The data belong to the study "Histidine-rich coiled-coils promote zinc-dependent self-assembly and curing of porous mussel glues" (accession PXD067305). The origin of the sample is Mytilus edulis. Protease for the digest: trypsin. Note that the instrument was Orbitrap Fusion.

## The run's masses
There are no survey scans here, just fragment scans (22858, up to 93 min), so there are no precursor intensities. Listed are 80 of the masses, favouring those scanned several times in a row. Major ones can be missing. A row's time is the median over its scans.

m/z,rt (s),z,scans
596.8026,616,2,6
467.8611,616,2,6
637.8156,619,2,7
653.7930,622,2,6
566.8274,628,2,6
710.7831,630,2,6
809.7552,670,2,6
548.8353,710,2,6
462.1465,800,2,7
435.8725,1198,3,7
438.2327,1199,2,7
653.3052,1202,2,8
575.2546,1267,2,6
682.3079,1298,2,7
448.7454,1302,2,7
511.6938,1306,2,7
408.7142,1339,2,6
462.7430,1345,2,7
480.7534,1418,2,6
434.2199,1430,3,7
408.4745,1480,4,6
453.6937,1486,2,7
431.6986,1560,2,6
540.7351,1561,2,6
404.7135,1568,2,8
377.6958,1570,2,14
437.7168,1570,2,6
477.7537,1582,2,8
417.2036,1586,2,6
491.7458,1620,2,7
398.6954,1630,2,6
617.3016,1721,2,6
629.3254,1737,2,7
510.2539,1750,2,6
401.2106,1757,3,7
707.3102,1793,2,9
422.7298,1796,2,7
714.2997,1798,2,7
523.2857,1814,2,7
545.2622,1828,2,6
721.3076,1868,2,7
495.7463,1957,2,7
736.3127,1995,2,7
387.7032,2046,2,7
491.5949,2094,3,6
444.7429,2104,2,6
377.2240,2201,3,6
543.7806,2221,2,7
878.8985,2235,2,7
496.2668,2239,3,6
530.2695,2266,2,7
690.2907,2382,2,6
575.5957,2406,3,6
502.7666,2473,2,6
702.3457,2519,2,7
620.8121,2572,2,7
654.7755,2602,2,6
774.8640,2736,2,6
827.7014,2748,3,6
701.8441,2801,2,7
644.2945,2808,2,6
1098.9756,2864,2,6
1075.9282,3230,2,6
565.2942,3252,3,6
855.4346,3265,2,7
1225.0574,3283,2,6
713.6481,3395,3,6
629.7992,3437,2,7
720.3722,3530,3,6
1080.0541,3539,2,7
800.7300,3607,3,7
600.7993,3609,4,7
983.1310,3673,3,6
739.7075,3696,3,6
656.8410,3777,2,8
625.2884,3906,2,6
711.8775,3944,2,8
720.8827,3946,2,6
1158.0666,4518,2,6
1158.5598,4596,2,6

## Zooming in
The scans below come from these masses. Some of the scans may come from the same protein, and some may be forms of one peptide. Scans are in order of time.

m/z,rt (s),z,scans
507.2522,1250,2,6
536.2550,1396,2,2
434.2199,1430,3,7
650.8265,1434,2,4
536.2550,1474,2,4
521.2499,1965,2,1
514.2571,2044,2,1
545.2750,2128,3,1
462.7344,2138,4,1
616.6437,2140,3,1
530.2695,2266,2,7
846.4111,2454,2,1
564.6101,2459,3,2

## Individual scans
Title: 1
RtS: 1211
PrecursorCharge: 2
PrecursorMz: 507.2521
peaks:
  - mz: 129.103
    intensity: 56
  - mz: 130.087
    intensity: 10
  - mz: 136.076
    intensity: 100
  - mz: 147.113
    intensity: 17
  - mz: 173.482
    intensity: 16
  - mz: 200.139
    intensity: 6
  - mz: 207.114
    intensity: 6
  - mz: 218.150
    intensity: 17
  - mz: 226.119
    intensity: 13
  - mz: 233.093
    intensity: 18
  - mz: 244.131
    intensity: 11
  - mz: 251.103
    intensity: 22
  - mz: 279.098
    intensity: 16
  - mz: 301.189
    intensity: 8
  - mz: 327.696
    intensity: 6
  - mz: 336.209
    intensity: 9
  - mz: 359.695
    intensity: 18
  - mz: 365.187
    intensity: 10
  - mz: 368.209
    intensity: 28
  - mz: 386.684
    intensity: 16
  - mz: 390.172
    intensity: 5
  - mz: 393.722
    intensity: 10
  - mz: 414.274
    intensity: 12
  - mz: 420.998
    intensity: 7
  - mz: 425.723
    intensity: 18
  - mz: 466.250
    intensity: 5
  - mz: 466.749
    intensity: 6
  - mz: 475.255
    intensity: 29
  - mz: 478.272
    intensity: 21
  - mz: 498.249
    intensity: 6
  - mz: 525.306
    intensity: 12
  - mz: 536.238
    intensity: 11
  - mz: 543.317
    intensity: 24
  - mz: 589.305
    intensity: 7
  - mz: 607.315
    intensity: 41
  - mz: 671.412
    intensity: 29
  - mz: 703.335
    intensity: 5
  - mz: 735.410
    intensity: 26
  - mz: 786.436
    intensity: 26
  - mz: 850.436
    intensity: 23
Assignment: YDKELM[+15.9949]AK
Assignment confidence: confident
Competing matches: none close
Source protein: Paramyosin (MEDL_24660, A0A8S3RM96)
Peak identities:
147.113 → y1
218.150 → y2
365.187 → y3
478.272 → y4
607.315 → y5
735.410 → y6
368.209 → y6^2
850.436 → y7
425.723 → y7^2
279.098 → b2
536.238 → b4
129.103 → y1-H2O
130.087 → y1-NH3
200.139 → y2-H2O
301.189 → y3-CH4SO
414.274 → y4-CH4SO
543.317 → y5-CH4SO
589.305 → y5-H2O
671.412 → y6-CH4SO
336.209 → y6-CH4SO^2
359.695 → y6-NH3^2
786.436 → y7-CH4SO
393.722 → y7-CH4SO^2
390.172 → b3-NH3
251.103 → a2
475.255 → precursor-CH4SO^2
498.249 → precursor-H2O^2
244.131 → internal-DK
136.076 → imm. Y

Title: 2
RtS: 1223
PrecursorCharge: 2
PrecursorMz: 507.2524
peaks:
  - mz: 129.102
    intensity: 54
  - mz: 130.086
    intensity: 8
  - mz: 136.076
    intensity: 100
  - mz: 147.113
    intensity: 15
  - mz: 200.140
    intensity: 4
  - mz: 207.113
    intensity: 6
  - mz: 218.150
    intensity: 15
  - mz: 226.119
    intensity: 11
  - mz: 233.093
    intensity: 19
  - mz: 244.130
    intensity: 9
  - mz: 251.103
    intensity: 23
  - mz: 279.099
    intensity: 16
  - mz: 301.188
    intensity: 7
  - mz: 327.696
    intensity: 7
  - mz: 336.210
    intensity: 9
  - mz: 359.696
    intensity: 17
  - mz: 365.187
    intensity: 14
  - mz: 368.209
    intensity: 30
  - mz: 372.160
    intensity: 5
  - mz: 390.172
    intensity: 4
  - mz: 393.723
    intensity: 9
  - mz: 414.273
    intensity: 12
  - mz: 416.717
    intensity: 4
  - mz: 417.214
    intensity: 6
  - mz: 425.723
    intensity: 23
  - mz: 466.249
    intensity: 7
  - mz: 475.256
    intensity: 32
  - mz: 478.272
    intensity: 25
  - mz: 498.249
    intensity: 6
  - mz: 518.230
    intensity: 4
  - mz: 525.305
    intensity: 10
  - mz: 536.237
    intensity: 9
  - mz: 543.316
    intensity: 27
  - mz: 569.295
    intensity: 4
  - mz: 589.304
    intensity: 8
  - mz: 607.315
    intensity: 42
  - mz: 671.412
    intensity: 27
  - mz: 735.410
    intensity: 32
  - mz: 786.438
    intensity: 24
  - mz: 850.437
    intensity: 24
The same precursor as scan 1 and at about the same time. The peaks in common include scan 1's y2, y3, y4, y5, y6, y6^2, y7 and y7^2.
Assignment: YDKELM[+15.9949]AK
Assignment confidence: confident
Competing matches: none close
Source protein: Paramyosin (MEDL_24660, A0A8S3RM96)
Peak identities:
147.113 → y1
218.150 → y2
365.187 → y3
478.272 → y4
607.315 → y5
735.410 → y6
368.209 → y6^2
850.437 → y7
425.723 → y7^2
279.099 → b2
536.237 → b4
129.102 → y1-H2O
130.086 → y1-NH3
200.140 → y2-H2O
301.188 → y3-CH4SO
414.273 → y4-CH4SO
543.316 → y5-CH4SO
589.304 → y5-H2O
671.412 → y6-CH4SO
336.210 → y6-CH4SO^2
359.696 → y6-NH3^2
786.438 → y7-CH4SO
393.723 → y7-CH4SO^2
416.717 → y7-H2O^2
518.230 → b4-H2O
251.103 → a2
475.256 → precursor-CH4SO^2
498.249 → precursor-H2O^2
244.130 → internal-DK
372.160 → internal-ELM[+15.9949]-H2O
390.172 → internal-ELM[+15.9949]
136.076 → imm. Y

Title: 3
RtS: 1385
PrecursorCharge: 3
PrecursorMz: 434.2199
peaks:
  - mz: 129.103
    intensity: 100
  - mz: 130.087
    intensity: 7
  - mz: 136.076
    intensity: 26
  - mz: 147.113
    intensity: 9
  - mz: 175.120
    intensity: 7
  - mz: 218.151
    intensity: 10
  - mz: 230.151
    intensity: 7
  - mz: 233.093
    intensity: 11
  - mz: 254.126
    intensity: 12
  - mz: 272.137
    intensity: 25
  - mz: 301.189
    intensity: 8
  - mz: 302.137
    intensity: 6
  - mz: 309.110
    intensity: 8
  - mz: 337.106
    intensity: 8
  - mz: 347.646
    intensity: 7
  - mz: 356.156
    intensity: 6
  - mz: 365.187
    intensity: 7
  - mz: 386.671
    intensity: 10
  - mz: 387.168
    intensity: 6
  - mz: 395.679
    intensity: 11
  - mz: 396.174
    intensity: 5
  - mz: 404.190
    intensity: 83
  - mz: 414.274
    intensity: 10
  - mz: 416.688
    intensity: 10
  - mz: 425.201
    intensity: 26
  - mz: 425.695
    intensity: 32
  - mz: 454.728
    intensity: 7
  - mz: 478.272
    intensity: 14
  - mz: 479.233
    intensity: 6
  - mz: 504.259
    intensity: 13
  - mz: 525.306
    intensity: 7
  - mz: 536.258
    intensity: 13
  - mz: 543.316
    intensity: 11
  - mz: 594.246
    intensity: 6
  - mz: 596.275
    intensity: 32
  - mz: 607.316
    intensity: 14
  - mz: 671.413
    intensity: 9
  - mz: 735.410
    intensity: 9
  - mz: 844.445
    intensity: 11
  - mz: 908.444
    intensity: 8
Against scan 2, the neutral mass is about 287.15 Da heavier. Recurring here: scan 2's y1, y2, y3, y4 and y5.
Assignment: TKYDK[+58.0055]ELM[+15.9949]AK
Assignment confidence: tentative
Competing matches: none close
Source protein: Paramyosin (MEDL_24660, A0A8S3RM96), if the peptide is right
Peak identities:
147.113 → y1
218.151 → y2
365.187 → y3
478.272 → y4
607.316 → y5
908.444 → y7
454.728 → y7^2
536.258 → y8^2
230.151 → b2
129.103 → y1-H2O
130.087 → y1-NH3
301.189 → y3-CH4SO
414.274 → y4-CH4SO
543.316 → y5-CH4SO
844.445 → y7-CH4SO
504.259 → y8-CH4SO^2
136.076 → imm. Y

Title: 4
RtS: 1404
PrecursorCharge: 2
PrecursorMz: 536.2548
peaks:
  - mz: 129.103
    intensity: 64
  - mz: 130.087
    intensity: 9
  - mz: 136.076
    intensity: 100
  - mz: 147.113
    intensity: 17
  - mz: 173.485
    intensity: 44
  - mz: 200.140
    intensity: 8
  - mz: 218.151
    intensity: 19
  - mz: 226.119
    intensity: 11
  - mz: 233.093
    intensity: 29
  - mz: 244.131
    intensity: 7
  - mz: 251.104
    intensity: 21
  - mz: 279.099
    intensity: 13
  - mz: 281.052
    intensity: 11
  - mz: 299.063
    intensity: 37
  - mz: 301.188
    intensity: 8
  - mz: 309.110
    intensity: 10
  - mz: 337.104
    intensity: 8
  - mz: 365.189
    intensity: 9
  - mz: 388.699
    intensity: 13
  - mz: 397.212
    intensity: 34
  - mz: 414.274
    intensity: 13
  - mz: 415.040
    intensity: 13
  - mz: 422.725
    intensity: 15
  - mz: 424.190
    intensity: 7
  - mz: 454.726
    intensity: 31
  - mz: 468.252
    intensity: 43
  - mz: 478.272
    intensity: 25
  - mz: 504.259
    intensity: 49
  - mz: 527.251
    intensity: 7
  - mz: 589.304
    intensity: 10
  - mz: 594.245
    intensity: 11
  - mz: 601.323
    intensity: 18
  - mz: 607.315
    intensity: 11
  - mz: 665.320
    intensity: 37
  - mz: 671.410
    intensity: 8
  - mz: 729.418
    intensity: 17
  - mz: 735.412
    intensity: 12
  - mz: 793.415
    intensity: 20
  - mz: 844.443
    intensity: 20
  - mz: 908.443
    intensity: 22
Against scan 2, the neutral mass is about 58.00 Da heavier. The peaks in common include scan 2's b2, y1, y2, y3, y4 and y5. Moved by the same mass, divided by the ion's charge: that scan's b4 to 594.245, y6 to 793.415, y6^2 to 397.212, y7 to 908.443, y7^2 to 454.726.
Assignment: YDK[+58.0055]ELM[+15.9949]AK
Assignment confidence: leaning
Competing matches: none close
Source protein: Paramyosin (MEDL_24660, A0A8S3RM96), if the peptide is right
Peak identities:
147.113 → y1
218.151 → y2
365.189 → y3
478.272 → y4
607.315 → y5
793.415 → y6
397.212 → y6^2
908.443 → y7
454.726 → y7^2
279.099 → b2
594.245 → b4
129.103 → y1-H2O
130.087 → y1-NH3
200.140 → y2-H2O
301.188 → y3-CH4SO
414.274 → y4-CH4SO
589.304 → y5-H2O
729.418 → y6-CH4SO
388.699 → y6-NH3^2
844.443 → y7-CH4SO
422.725 → y7-CH4SO^2
251.104 → a2
504.259 → precursor-CH4SO^2
527.251 → precursor-H2O^2
136.076 → imm. Y

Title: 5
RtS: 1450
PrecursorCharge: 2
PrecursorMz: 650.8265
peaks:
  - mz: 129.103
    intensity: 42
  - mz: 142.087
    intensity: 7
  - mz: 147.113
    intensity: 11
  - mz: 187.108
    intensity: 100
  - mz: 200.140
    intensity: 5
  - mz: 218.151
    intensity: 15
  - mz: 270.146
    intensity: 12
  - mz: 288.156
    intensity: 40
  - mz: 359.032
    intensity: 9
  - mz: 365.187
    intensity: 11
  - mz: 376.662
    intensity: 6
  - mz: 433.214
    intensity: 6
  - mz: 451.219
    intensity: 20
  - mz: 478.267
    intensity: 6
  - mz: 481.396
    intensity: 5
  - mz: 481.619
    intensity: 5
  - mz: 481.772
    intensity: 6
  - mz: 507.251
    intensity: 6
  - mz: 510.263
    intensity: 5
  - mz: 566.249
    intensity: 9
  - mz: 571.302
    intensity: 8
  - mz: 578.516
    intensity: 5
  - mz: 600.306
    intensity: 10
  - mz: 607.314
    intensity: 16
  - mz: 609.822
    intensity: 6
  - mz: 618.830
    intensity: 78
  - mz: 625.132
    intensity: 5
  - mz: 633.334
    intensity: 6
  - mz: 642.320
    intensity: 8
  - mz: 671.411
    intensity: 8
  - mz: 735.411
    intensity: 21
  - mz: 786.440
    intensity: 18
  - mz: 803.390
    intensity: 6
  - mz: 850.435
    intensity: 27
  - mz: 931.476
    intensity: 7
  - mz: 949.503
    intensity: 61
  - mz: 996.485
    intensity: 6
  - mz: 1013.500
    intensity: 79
Against scan 2, the neutral mass is about 287.15 Da heavier. Shared peaks include scan 2's y1, y2, y3, y4, y5, y6 and y7. Moved by the same mass: that scan's b2 to 566.249 (b4 here).
Assignment: TK[+58.0055]YDKELM[+15.9949]AK
Assignment confidence: leaning
Competing matches: none close
Source protein: Paramyosin (MEDL_24660, A0A8S3RM96), if the peptide is right
Peak identities:
147.113 → y1
218.151 → y2
365.187 → y3
478.267 → y4
607.314 → y5
735.411 → y6
850.435 → y7
1013.500 → y8
507.251 → y8^2
600.306 → y9^2
288.156 → b2
451.219 → b3
566.249 → b4
129.103 → y1-H2O
200.140 → y2-H2O
671.411 → y6-CH4SO
786.440 → y7-CH4SO
949.503 → y8-CH4SO
270.146 → b2-H2O
433.214 → b3-H2O
618.830 → precursor-CH4SO^2
642.320 → precursor-NH3^2

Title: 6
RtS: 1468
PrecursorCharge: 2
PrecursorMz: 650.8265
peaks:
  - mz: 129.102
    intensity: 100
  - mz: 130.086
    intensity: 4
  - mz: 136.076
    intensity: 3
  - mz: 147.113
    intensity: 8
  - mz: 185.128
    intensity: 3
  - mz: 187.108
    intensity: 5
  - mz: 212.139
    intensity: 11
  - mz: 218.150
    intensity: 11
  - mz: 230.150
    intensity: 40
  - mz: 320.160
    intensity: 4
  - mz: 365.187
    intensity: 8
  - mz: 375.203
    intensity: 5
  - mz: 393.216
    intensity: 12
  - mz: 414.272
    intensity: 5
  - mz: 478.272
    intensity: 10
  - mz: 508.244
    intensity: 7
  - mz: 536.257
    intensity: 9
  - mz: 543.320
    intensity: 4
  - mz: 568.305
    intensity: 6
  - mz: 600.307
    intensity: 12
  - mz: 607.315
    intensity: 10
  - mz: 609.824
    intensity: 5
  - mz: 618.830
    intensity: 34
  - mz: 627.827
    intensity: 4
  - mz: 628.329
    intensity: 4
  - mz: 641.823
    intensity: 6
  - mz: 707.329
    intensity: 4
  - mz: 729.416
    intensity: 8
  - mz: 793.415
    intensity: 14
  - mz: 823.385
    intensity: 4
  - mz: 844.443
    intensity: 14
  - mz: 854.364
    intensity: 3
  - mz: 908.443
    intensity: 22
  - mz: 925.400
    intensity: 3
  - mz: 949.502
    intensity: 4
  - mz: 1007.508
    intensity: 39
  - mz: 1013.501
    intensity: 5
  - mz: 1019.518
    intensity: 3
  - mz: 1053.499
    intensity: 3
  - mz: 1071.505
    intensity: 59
Relative to scan 2, this peptide measures about 287.15 Da heavier. Recurring here: scan 2's y1, y2, y3, y4 and y5. Moved by the same mass: scan 2's b4 to 823.385 (b6 here).
Assignment: TKYDK[+58.0055]ELM[+15.9949]AK
Assignment confidence: leaning
Competing matches: none close
Source protein: Paramyosin (MEDL_24660, A0A8S3RM96), if the peptide is right
Peak identities:
147.113 → y1
218.150 → y2
365.187 → y3
478.272 → y4
607.315 → y5
793.415 → y6
908.443 → y7
1071.505 → y8
536.257 → y8^2
600.307 → y9^2
230.150 → b2
393.216 → b3
508.244 → b4
823.385 → b6
129.102 → y1-H2O
130.086 → y1-NH3
414.272 → y4-CH4SO
543.320 → y5-CH4SO
729.416 → y6-CH4SO
844.443 → y7-CH4SO
1007.508 → y8-CH4SO
1053.499 → y8-H2O
568.305 → y9-CH4SO^2
212.139 → b2-H2O
375.203 → b3-H2O
618.830 → precursor-CH4SO^2
641.823 → precursor-H2O^2
136.076 → imm. Y

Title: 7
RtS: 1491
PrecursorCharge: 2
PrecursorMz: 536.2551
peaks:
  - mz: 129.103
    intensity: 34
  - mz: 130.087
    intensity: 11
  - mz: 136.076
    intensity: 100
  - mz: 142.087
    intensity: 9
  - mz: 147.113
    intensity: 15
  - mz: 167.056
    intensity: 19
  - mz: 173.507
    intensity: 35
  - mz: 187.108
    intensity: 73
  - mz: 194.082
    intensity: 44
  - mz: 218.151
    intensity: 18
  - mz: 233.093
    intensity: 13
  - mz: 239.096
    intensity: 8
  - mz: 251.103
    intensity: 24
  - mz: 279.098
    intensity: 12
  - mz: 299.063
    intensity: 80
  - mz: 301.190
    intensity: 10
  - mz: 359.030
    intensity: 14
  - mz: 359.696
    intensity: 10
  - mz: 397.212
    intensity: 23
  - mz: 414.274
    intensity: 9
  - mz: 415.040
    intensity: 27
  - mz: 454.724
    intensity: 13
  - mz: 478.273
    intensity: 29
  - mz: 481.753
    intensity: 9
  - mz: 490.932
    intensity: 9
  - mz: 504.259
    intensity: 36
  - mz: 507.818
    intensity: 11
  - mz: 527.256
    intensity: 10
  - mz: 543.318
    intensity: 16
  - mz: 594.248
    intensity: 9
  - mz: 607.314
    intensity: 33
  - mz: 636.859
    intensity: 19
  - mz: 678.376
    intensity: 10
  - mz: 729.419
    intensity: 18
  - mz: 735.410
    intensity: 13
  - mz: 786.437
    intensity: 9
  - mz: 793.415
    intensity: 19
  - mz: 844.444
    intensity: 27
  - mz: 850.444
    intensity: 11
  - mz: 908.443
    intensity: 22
Compared with scan 2, the neutral mass is about 58.01 Da heavier. Shared peaks include that scan's b2, y1, y2, y4 and y5. Moved by the same mass, divided by the ion's charge: scan 2's b4 to 594.248, y6 to 793.415, y6^2 to 397.212, y7 to 908.443, y7^2 to 454.724.
Assignment: YDK[+58.0055]ELM[+15.9949]AK
Assignment confidence: leaning
Competing matches: none close
Source protein: Paramyosin (MEDL_24660, A0A8S3RM96), if the peptide is right
Peak identities:
147.113 → y1
218.151 → y2
478.273 → y4
607.314 → y5
793.415 → y6
397.212 → y6^2
908.443 → y7
454.724 → y7^2
279.098 → b2
594.248 → b4
129.103 → y1-H2O
130.087 → y1-NH3
301.190 → y3-CH4SO
414.274 → y4-CH4SO
543.318 → y5-CH4SO
729.419 → y6-CH4SO
844.444 → y7-CH4SO
251.103 → a2
504.259 → precursor-CH4SO^2
527.256 → precursor-H2O^2
136.076 → imm. Y

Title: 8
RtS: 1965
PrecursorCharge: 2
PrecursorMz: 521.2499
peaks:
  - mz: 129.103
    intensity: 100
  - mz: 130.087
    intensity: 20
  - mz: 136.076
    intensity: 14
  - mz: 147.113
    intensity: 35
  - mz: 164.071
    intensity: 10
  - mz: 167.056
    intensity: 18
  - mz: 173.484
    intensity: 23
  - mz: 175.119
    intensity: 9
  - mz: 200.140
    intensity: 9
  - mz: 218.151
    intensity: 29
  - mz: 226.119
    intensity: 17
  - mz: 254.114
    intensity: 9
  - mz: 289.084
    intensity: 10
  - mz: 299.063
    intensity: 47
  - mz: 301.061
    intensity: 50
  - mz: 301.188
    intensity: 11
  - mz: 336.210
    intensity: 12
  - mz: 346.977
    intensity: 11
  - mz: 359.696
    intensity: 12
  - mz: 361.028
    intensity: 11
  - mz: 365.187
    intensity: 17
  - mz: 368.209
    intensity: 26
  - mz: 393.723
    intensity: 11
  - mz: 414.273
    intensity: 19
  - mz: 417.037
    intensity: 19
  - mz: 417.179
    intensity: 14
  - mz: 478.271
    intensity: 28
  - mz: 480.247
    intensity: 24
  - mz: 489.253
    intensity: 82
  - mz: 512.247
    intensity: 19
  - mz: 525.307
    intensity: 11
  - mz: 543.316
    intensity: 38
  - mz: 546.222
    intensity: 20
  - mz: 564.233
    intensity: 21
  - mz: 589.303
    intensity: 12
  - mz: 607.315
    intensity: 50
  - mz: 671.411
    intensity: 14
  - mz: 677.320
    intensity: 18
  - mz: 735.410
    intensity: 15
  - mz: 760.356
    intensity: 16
Relative to scan 2, this peptide measures about 28.00 Da heavier. Shared peaks include scan 2's y1, y2, y3, y4, y5, y6 and y6^2. Moved by the same mass: that scan's b4 to 564.233.
Assignment: [+27.9949]-YDKELM[+15.9949]AK
Assignment confidence: fairly confident
Competing matches: none close
Source protein: Paramyosin (MEDL_24660, A0A8S3RM96)
Peak identities:
147.113 → y1
218.151 → y2
365.187 → y3
478.271 → y4
607.315 → y5
735.410 → y6
368.209 → y6^2
564.233 → b4
677.320 → b5
129.103 → y1-H2O
130.087 → y1-NH3
200.140 → y2-H2O
301.188 → y3-CH4SO
414.273 → y4-CH4SO
543.316 → y5-CH4SO
589.303 → y5-H2O
671.411 → y6-CH4SO
336.210 → y6-CH4SO^2
359.696 → y6-NH3^2
289.084 → b2-H2O
417.179 → b3-H2O
546.222 → b4-H2O
760.356 → b6-CH4SO
164.071 → a1
489.253 → precursor-CH4SO^2
512.247 → precursor-H2O^2
136.076 → imm. Y

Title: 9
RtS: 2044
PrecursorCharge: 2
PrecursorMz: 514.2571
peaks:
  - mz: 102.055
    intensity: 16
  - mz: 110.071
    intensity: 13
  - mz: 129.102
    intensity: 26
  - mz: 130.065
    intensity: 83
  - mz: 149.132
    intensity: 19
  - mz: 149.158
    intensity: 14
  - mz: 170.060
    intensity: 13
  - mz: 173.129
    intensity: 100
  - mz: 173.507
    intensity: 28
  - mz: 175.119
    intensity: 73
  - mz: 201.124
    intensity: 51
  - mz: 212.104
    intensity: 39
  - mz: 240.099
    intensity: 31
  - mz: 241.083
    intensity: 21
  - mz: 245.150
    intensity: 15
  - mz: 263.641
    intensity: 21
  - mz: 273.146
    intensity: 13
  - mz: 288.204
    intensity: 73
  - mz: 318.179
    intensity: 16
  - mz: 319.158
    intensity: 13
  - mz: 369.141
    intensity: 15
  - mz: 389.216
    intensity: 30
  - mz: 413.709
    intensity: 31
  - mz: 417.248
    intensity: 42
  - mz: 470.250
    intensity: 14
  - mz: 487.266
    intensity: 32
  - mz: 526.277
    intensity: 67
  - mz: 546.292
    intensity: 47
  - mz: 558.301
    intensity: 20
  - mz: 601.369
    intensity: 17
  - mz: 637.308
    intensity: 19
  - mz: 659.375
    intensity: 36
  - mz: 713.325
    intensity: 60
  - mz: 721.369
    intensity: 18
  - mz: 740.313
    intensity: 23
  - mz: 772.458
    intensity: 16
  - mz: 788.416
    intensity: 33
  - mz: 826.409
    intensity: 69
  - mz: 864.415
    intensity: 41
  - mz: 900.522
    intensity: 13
Assignment: QE[-18.0106]ELEEIR
Assignment confidence: leaning
Competing matches: QEE[-18.0106]LEEIR - doubtful
The site of the modification is ambiguous.
Source protein: Paramyosin (MEDL_24660, A0A8S3RM96)
Peak identities, assuming the first:
175.119 → y1
288.204 → y2
417.248 → y3
546.292 → y4
659.375 → y5
788.416 → y6
240.099 → b2
369.141 → b3
740.313 → b6
212.104 → a2
102.055 → imm. E

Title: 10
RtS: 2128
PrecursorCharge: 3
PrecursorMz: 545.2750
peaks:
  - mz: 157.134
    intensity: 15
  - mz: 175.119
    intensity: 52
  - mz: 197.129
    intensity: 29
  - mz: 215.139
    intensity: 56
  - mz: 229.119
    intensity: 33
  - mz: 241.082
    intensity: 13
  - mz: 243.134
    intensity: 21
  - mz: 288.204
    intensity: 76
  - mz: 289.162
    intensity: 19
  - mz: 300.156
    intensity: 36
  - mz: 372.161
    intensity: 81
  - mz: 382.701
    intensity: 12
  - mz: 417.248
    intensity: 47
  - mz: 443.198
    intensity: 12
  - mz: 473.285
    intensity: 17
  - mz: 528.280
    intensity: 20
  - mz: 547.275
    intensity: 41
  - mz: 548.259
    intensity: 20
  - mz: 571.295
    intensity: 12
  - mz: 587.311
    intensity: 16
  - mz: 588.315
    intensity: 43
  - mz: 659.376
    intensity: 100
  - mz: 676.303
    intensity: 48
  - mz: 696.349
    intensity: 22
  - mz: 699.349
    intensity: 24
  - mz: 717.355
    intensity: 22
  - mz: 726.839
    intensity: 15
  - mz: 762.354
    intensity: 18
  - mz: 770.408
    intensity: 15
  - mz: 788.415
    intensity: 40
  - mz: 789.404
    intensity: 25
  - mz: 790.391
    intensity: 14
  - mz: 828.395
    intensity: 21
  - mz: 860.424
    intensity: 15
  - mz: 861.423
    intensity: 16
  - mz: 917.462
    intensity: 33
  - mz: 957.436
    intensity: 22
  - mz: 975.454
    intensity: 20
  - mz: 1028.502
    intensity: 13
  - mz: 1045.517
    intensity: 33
Assignment: ELM[+15.9949]AKQEELEEIR
Assignment confidence: confident
Competing matches: none close
Source protein: Paramyosin (MEDL_24660, A0A8S3RM96)
Peak identities:
175.119 → y1
288.204 → y2
417.248 → y3
659.376 → y5
788.415 → y6
917.462 → y7
1045.517 → y8
587.311 → y9^2
696.349 → y11^2
243.134 → b2
717.355 → b6
975.454 → b8
528.280 → y4-H2O
770.408 → y6-H2O
1028.502 → y8-NH3
372.161 → b3-H2O
443.198 → b4-H2O
571.295 → b5-H2O
699.349 → b6-H2O
828.395 → b7-H2O
957.436 → b8-H2O
215.139 → a2

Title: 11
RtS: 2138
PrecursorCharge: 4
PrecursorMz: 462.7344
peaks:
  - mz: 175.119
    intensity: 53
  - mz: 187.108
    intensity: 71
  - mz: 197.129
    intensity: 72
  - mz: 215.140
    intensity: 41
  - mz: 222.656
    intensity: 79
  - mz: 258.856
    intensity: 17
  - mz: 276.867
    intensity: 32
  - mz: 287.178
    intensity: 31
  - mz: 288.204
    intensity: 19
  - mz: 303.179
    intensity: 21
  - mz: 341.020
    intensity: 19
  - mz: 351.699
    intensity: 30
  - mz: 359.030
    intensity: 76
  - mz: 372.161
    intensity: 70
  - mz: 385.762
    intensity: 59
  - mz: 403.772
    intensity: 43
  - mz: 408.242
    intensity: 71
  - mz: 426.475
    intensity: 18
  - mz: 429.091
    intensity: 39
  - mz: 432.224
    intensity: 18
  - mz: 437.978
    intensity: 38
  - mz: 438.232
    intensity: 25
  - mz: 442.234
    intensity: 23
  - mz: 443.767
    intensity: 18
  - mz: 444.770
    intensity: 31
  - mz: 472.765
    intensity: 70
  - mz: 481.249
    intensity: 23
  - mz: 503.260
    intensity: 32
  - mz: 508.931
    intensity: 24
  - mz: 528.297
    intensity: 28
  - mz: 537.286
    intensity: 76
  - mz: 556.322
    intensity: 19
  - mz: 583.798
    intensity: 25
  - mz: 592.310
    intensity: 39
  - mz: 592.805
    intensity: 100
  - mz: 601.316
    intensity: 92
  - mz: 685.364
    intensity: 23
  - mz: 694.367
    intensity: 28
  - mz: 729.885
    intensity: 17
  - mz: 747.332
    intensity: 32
Assignment: ELM[+15.9949]AK[+58.0055]QEELEEIRR
Assignment confidence: leaning
Competing matches: none close
Source protein: Paramyosin (MEDL_24660, A0A8S3RM96), if the peptide is right
Peak identities:
175.119 → y1
222.656 → y3^2
287.178 → y4^2
351.699 → y5^2
408.242 → y6^2
472.765 → y7^2
537.286 → y8^2
601.316 → y9^2
694.367 → y10^2
729.885 → y11^2
556.322 → y4-NH3
685.364 → y5-NH3
592.310 → y9-H2O^2
592.805 → y9-NH3^2
372.161 → b3-H2O
215.140 → a2

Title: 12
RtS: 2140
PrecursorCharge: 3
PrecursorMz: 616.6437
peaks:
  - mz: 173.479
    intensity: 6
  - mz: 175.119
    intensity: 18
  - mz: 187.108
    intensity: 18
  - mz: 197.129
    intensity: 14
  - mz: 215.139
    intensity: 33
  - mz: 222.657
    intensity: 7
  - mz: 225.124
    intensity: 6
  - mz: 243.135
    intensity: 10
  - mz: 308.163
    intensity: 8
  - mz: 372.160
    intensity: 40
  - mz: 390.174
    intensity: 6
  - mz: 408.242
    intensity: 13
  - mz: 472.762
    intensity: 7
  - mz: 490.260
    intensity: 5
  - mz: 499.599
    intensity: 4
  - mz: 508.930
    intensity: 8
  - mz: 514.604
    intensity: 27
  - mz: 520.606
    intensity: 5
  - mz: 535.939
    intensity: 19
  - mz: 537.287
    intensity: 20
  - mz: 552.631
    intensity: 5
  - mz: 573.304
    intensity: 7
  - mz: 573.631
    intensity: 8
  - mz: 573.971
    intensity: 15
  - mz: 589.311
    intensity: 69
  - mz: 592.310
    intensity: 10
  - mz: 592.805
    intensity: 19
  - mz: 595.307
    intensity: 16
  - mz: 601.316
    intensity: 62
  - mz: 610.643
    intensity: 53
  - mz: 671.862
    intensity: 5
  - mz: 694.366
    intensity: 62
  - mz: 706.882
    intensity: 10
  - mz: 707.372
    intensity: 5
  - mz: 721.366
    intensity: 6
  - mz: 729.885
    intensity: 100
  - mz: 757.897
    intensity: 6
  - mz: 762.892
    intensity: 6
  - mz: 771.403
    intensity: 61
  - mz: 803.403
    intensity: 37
Against scan 10, the neutral mass is about 214.11 Da heavier. Shared peaks include scan 10's b2 and y1. Shifted by that mass, divided by the ion's charge: scan 10's y9^2 to 694.366 (y10^2 here), y11^2 to 803.403 (y12^2 here).
Assignment: ELM[+15.9949]AK[+58.0055]QEELEEIRR
Assignment confidence: leaning
Competing matches: none close
Source protein: Paramyosin (MEDL_24660, A0A8S3RM96), if the peptide is right
Peak identities:
175.119 → y1
222.657 → y3^2
408.242 → y6^2
472.762 → y7^2
537.287 → y8^2
601.316 → y9^2
694.366 → y10^2
729.885 → y11^2
803.403 → y12^2
535.939 → y12^3
573.631 → y13^3
243.135 → b2
390.174 → b3
592.310 → y9-H2O^2
592.805 → y9-NH3^2
721.366 → y11-NH3^2
771.403 → y12-CH4SO^2
225.124 → b2-H2O
372.160 → b3-H2O
215.139 → a2
610.643 → precursor-H2O^3
573.971 → y13^3 M+1

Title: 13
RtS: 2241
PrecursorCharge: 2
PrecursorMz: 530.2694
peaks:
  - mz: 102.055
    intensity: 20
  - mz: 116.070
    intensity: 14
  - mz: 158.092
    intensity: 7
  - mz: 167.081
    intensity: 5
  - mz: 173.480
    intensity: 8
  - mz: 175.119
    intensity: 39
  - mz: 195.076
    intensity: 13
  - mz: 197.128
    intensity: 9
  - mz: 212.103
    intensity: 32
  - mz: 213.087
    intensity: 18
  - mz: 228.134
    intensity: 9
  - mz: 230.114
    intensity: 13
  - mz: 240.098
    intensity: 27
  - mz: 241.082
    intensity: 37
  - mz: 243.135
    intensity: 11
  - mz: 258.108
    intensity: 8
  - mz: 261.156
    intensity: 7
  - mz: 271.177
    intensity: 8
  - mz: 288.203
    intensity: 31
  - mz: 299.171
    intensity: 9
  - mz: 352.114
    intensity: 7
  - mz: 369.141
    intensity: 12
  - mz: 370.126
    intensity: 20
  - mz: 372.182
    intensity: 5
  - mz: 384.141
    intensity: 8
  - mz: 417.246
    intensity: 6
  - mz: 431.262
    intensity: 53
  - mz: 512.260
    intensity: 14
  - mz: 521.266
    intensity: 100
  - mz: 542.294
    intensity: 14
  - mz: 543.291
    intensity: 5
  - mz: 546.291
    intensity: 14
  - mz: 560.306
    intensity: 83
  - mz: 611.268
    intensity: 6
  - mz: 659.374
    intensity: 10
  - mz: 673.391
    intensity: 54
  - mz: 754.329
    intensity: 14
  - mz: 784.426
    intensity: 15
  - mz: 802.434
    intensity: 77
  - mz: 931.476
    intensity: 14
Assignment: QEELEE[+14.0157]IR
Assignment confidence: leaning
Competing matches: QEELE[+14.0157]EIR - doubtful
The site of the modification is ambiguous.
Source protein: Paramyosin (MEDL_24660, A0A8S3RM96)
Peak identities, assuming the first:
175.119 → y1
288.203 → y2
431.262 → y3
560.306 → y4
673.391 → y5
802.434 → y6
931.476 → y7
258.108 → b2
158.092 → y1-NH3
271.177 → y2-NH3
542.294 → y4-H2O
784.426 → y6-H2O
240.098 → b2-H2O
241.082 → b2-NH3
369.141 → b3-H2O
370.126 → b3-NH3
611.268 → b5-H2O
754.329 → b6-H2O
230.114 → a2
521.266 → precursor-H2O^2
243.135 → internal-EL
102.055 → imm. E

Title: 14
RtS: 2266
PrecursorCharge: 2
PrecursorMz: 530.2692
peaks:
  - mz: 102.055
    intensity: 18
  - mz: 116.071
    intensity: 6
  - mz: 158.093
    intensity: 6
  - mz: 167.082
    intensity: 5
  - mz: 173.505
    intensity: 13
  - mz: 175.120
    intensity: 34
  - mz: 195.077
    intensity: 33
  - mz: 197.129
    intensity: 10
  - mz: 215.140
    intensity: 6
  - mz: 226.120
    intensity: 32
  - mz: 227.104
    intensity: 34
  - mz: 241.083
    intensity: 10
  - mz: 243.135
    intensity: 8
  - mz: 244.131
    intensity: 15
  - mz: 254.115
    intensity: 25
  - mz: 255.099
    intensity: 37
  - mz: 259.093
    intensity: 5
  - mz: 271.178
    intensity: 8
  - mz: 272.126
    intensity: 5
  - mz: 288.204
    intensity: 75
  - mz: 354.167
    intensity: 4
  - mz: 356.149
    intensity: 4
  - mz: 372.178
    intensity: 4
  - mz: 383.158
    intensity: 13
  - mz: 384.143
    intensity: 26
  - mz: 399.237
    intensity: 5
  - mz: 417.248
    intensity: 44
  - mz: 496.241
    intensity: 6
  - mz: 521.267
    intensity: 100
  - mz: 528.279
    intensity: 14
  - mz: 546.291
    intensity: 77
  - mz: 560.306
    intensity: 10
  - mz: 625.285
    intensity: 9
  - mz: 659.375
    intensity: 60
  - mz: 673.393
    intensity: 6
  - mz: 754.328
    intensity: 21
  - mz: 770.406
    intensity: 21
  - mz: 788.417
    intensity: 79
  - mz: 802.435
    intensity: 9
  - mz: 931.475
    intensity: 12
Against scan 10, the neutral mass is about 574.28 Da lighter. The peaks in common include that scan's y1, y2, y3, y5 and y6.
Assignment: QE[+14.0157]ELEEIR
Assignment confidence: fairly confident
Competing matches: none close
Source protein: Paramyosin (MEDL_24660, A0A8S3RM96)
Peak identities:
175.120 → y1
288.204 → y2
417.248 → y3
546.291 → y4
659.375 → y5
788.417 → y6
931.475 → y7
272.126 → b2
158.093 → y1-NH3
271.178 → y2-NH3
399.237 → y3-H2O
528.279 → y4-H2O
770.406 → y6-H2O
254.115 → b2-H2O
255.099 → b2-NH3
383.158 → b3-H2O
384.143 → b3-NH3
496.241 → b4-H2O
625.285 → b5-H2O
754.328 → b6-H2O
244.131 → a2
521.267 → precursor-H2O^2
215.140 → internal-EL-CO
241.083 → internal-EE-H2O
243.135 → internal-EL
259.093 → internal-EE
354.167 → internal-ELE-H2O
372.178 → internal-ELE
102.055 → imm. E

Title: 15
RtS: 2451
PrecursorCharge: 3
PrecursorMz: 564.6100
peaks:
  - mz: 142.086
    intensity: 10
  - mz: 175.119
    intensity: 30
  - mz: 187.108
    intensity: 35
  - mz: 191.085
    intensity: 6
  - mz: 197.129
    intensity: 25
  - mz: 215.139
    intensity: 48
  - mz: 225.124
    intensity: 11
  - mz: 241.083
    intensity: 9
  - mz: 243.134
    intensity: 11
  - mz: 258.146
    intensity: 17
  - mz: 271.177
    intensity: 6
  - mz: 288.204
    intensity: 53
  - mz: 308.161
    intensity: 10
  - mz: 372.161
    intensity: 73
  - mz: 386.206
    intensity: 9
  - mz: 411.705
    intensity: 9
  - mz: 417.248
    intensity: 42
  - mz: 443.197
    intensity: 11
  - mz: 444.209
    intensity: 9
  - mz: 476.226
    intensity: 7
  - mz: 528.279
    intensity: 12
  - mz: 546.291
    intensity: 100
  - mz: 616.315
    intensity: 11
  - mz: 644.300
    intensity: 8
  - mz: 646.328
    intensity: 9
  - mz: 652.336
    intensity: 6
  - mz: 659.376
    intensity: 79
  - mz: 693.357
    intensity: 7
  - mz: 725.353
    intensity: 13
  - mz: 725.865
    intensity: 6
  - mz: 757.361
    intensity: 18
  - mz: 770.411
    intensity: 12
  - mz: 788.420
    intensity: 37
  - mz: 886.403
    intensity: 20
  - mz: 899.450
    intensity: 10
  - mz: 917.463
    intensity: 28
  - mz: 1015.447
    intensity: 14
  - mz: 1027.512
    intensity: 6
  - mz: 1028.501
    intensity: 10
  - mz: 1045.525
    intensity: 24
Relative to scan 10, the neutral mass is about 58.01 Da heavier. Shared peaks include scan 10's b2, y1, y2, y3, y5, y6, y7 and y8. Moved by the same mass, divided by the ion's charge: that scan's y9^2 to 616.315, y11^2 to 725.353.
Assignment: ELM[+15.9949]AK[+58.0055]QEELEEIR
Assignment confidence: leaning
Competing matches: none close
Source protein: Paramyosin (MEDL_24660, A0A8S3RM96), if the peptide is right
Peak identities:
175.119 → y1
288.204 → y2
417.248 → y3
546.291 → y4
659.376 → y5
788.420 → y6
917.463 → y7
1045.525 → y8
616.315 → y9^2
725.353 → y11^2
243.134 → b2
271.177 → y2-NH3
528.279 → y4-H2O
770.411 → y6-H2O
899.450 → y7-H2O
1027.512 → y8-H2O
1028.501 → y8-NH3
693.357 → y11-CH4SO^2
225.124 → b2-H2O
372.161 → b3-H2O
443.197 → b4-H2O
757.361 → b6-H2O
886.403 → b7-H2O
1015.447 → b8-H2O
215.139 → a2
258.146 → internal-AK[+58.0055]
386.206 → internal-AK[+58.0055]Q
444.209 → internal-K[+58.0055]QE

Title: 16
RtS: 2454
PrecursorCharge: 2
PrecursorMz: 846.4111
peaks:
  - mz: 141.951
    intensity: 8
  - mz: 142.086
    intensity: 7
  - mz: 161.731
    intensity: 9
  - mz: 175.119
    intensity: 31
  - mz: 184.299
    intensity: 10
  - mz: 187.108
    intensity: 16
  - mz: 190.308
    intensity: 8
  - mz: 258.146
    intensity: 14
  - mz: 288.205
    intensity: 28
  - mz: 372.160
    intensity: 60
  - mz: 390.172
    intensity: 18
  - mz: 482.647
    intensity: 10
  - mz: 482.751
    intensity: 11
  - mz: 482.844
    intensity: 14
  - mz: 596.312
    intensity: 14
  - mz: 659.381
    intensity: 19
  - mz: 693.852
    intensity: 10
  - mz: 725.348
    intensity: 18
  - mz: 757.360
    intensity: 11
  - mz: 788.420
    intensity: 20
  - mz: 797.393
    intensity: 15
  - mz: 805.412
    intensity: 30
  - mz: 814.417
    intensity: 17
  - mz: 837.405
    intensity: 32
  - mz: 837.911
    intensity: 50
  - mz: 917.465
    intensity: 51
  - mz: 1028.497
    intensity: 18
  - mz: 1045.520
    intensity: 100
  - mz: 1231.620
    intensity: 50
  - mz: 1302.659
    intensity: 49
Relative to scan 10, this peptide measures about 58.00 Da heavier. Recurring here: scan 10's y1, y2, y5, y6, y7 and y8. Moved by the same mass, divided by the ion's charge: scan 10's y11^2 to 725.348.
Assignment: ELM[+15.9949]AK[+58.0055]QEELEEIR
Assignment confidence: leaning
Competing matches: none close
Source protein: Paramyosin (MEDL_24660, A0A8S3RM96), if the peptide is right
Peak identities:
175.119 → y1
288.205 → y2
659.381 → y5
788.420 → y6
917.465 → y7
1045.520 → y8
1231.620 → y9
1302.659 → y10
725.348 → y11^2
390.172 → b3
1028.497 → y8-NH3
372.160 → b3-H2O
757.360 → b6-H2O
814.417 → precursor-CH4SO^2
837.405 → precursor-H2O^2
837.911 → precursor-NH3^2
258.146 → internal-AK[+58.0055]

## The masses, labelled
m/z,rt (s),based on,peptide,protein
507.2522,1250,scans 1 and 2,YDKELM[+15.9949]AK,Paramyosin (A0A8S3RM96)
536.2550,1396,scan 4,YDK[+58.0055]ELM[+15.9949]AK (uncertain),"Paramyosin (A0A8S3RM96), if the peptide is right"
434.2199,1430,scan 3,TKYDK[+58.0055]ELM[+15.9949]AK (uncertain),"Paramyosin (A0A8S3RM96), if the peptide is right"
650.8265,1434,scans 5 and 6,TKYDK[+58.0055]ELM[+15.9949]AK (uncertain),"Paramyosin (A0A8S3RM96), if the peptide is right"
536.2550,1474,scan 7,YDK[+58.0055]ELM[+15.9949]AK (uncertain),"Paramyosin (A0A8S3RM96), if the peptide is right"
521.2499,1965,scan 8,[+27.9949]-YDKELM[+15.9949]AK,Paramyosin (A0A8S3RM96)
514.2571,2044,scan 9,QE[-18.0106]ELEEIR (site uncertain),Paramyosin (A0A8S3RM96)
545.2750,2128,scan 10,ELM[+15.9949]AKQEELEEIR,Paramyosin (A0A8S3RM96)
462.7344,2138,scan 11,ELM[+15.9949]AK[+58.0055]QEELEEIRR (uncertain),"Paramyosin (A0A8S3RM96), if the peptide is right"
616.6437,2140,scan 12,ELM[+15.9949]AK[+58.0055]QEELEEIRR (uncertain),"Paramyosin (A0A8S3RM96), if the peptide is right"
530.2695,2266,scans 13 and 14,QE[+14.0157]ELEEIR,Paramyosin (A0A8S3RM96)
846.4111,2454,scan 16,ELM[+15.9949]AK[+58.0055]QEELEEIR (uncertain),"Paramyosin (A0A8S3RM96), if the peptide is right"
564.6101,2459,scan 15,ELM[+15.9949]AK[+58.0055]QEELEEIR (uncertain),"Paramyosin (A0A8S3RM96), if the peptide is right"

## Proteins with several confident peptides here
- Scans 1, 2, 8, 9, 10, 13 and 14: 3 peptides of Paramyosin (MEDL_24660, A0A8S3RM96). These scans cover residues 301-316 of its 869 residues. Scans 3, 4, 5, 6, 7, 11, 12, 15 and 16 may belong here too.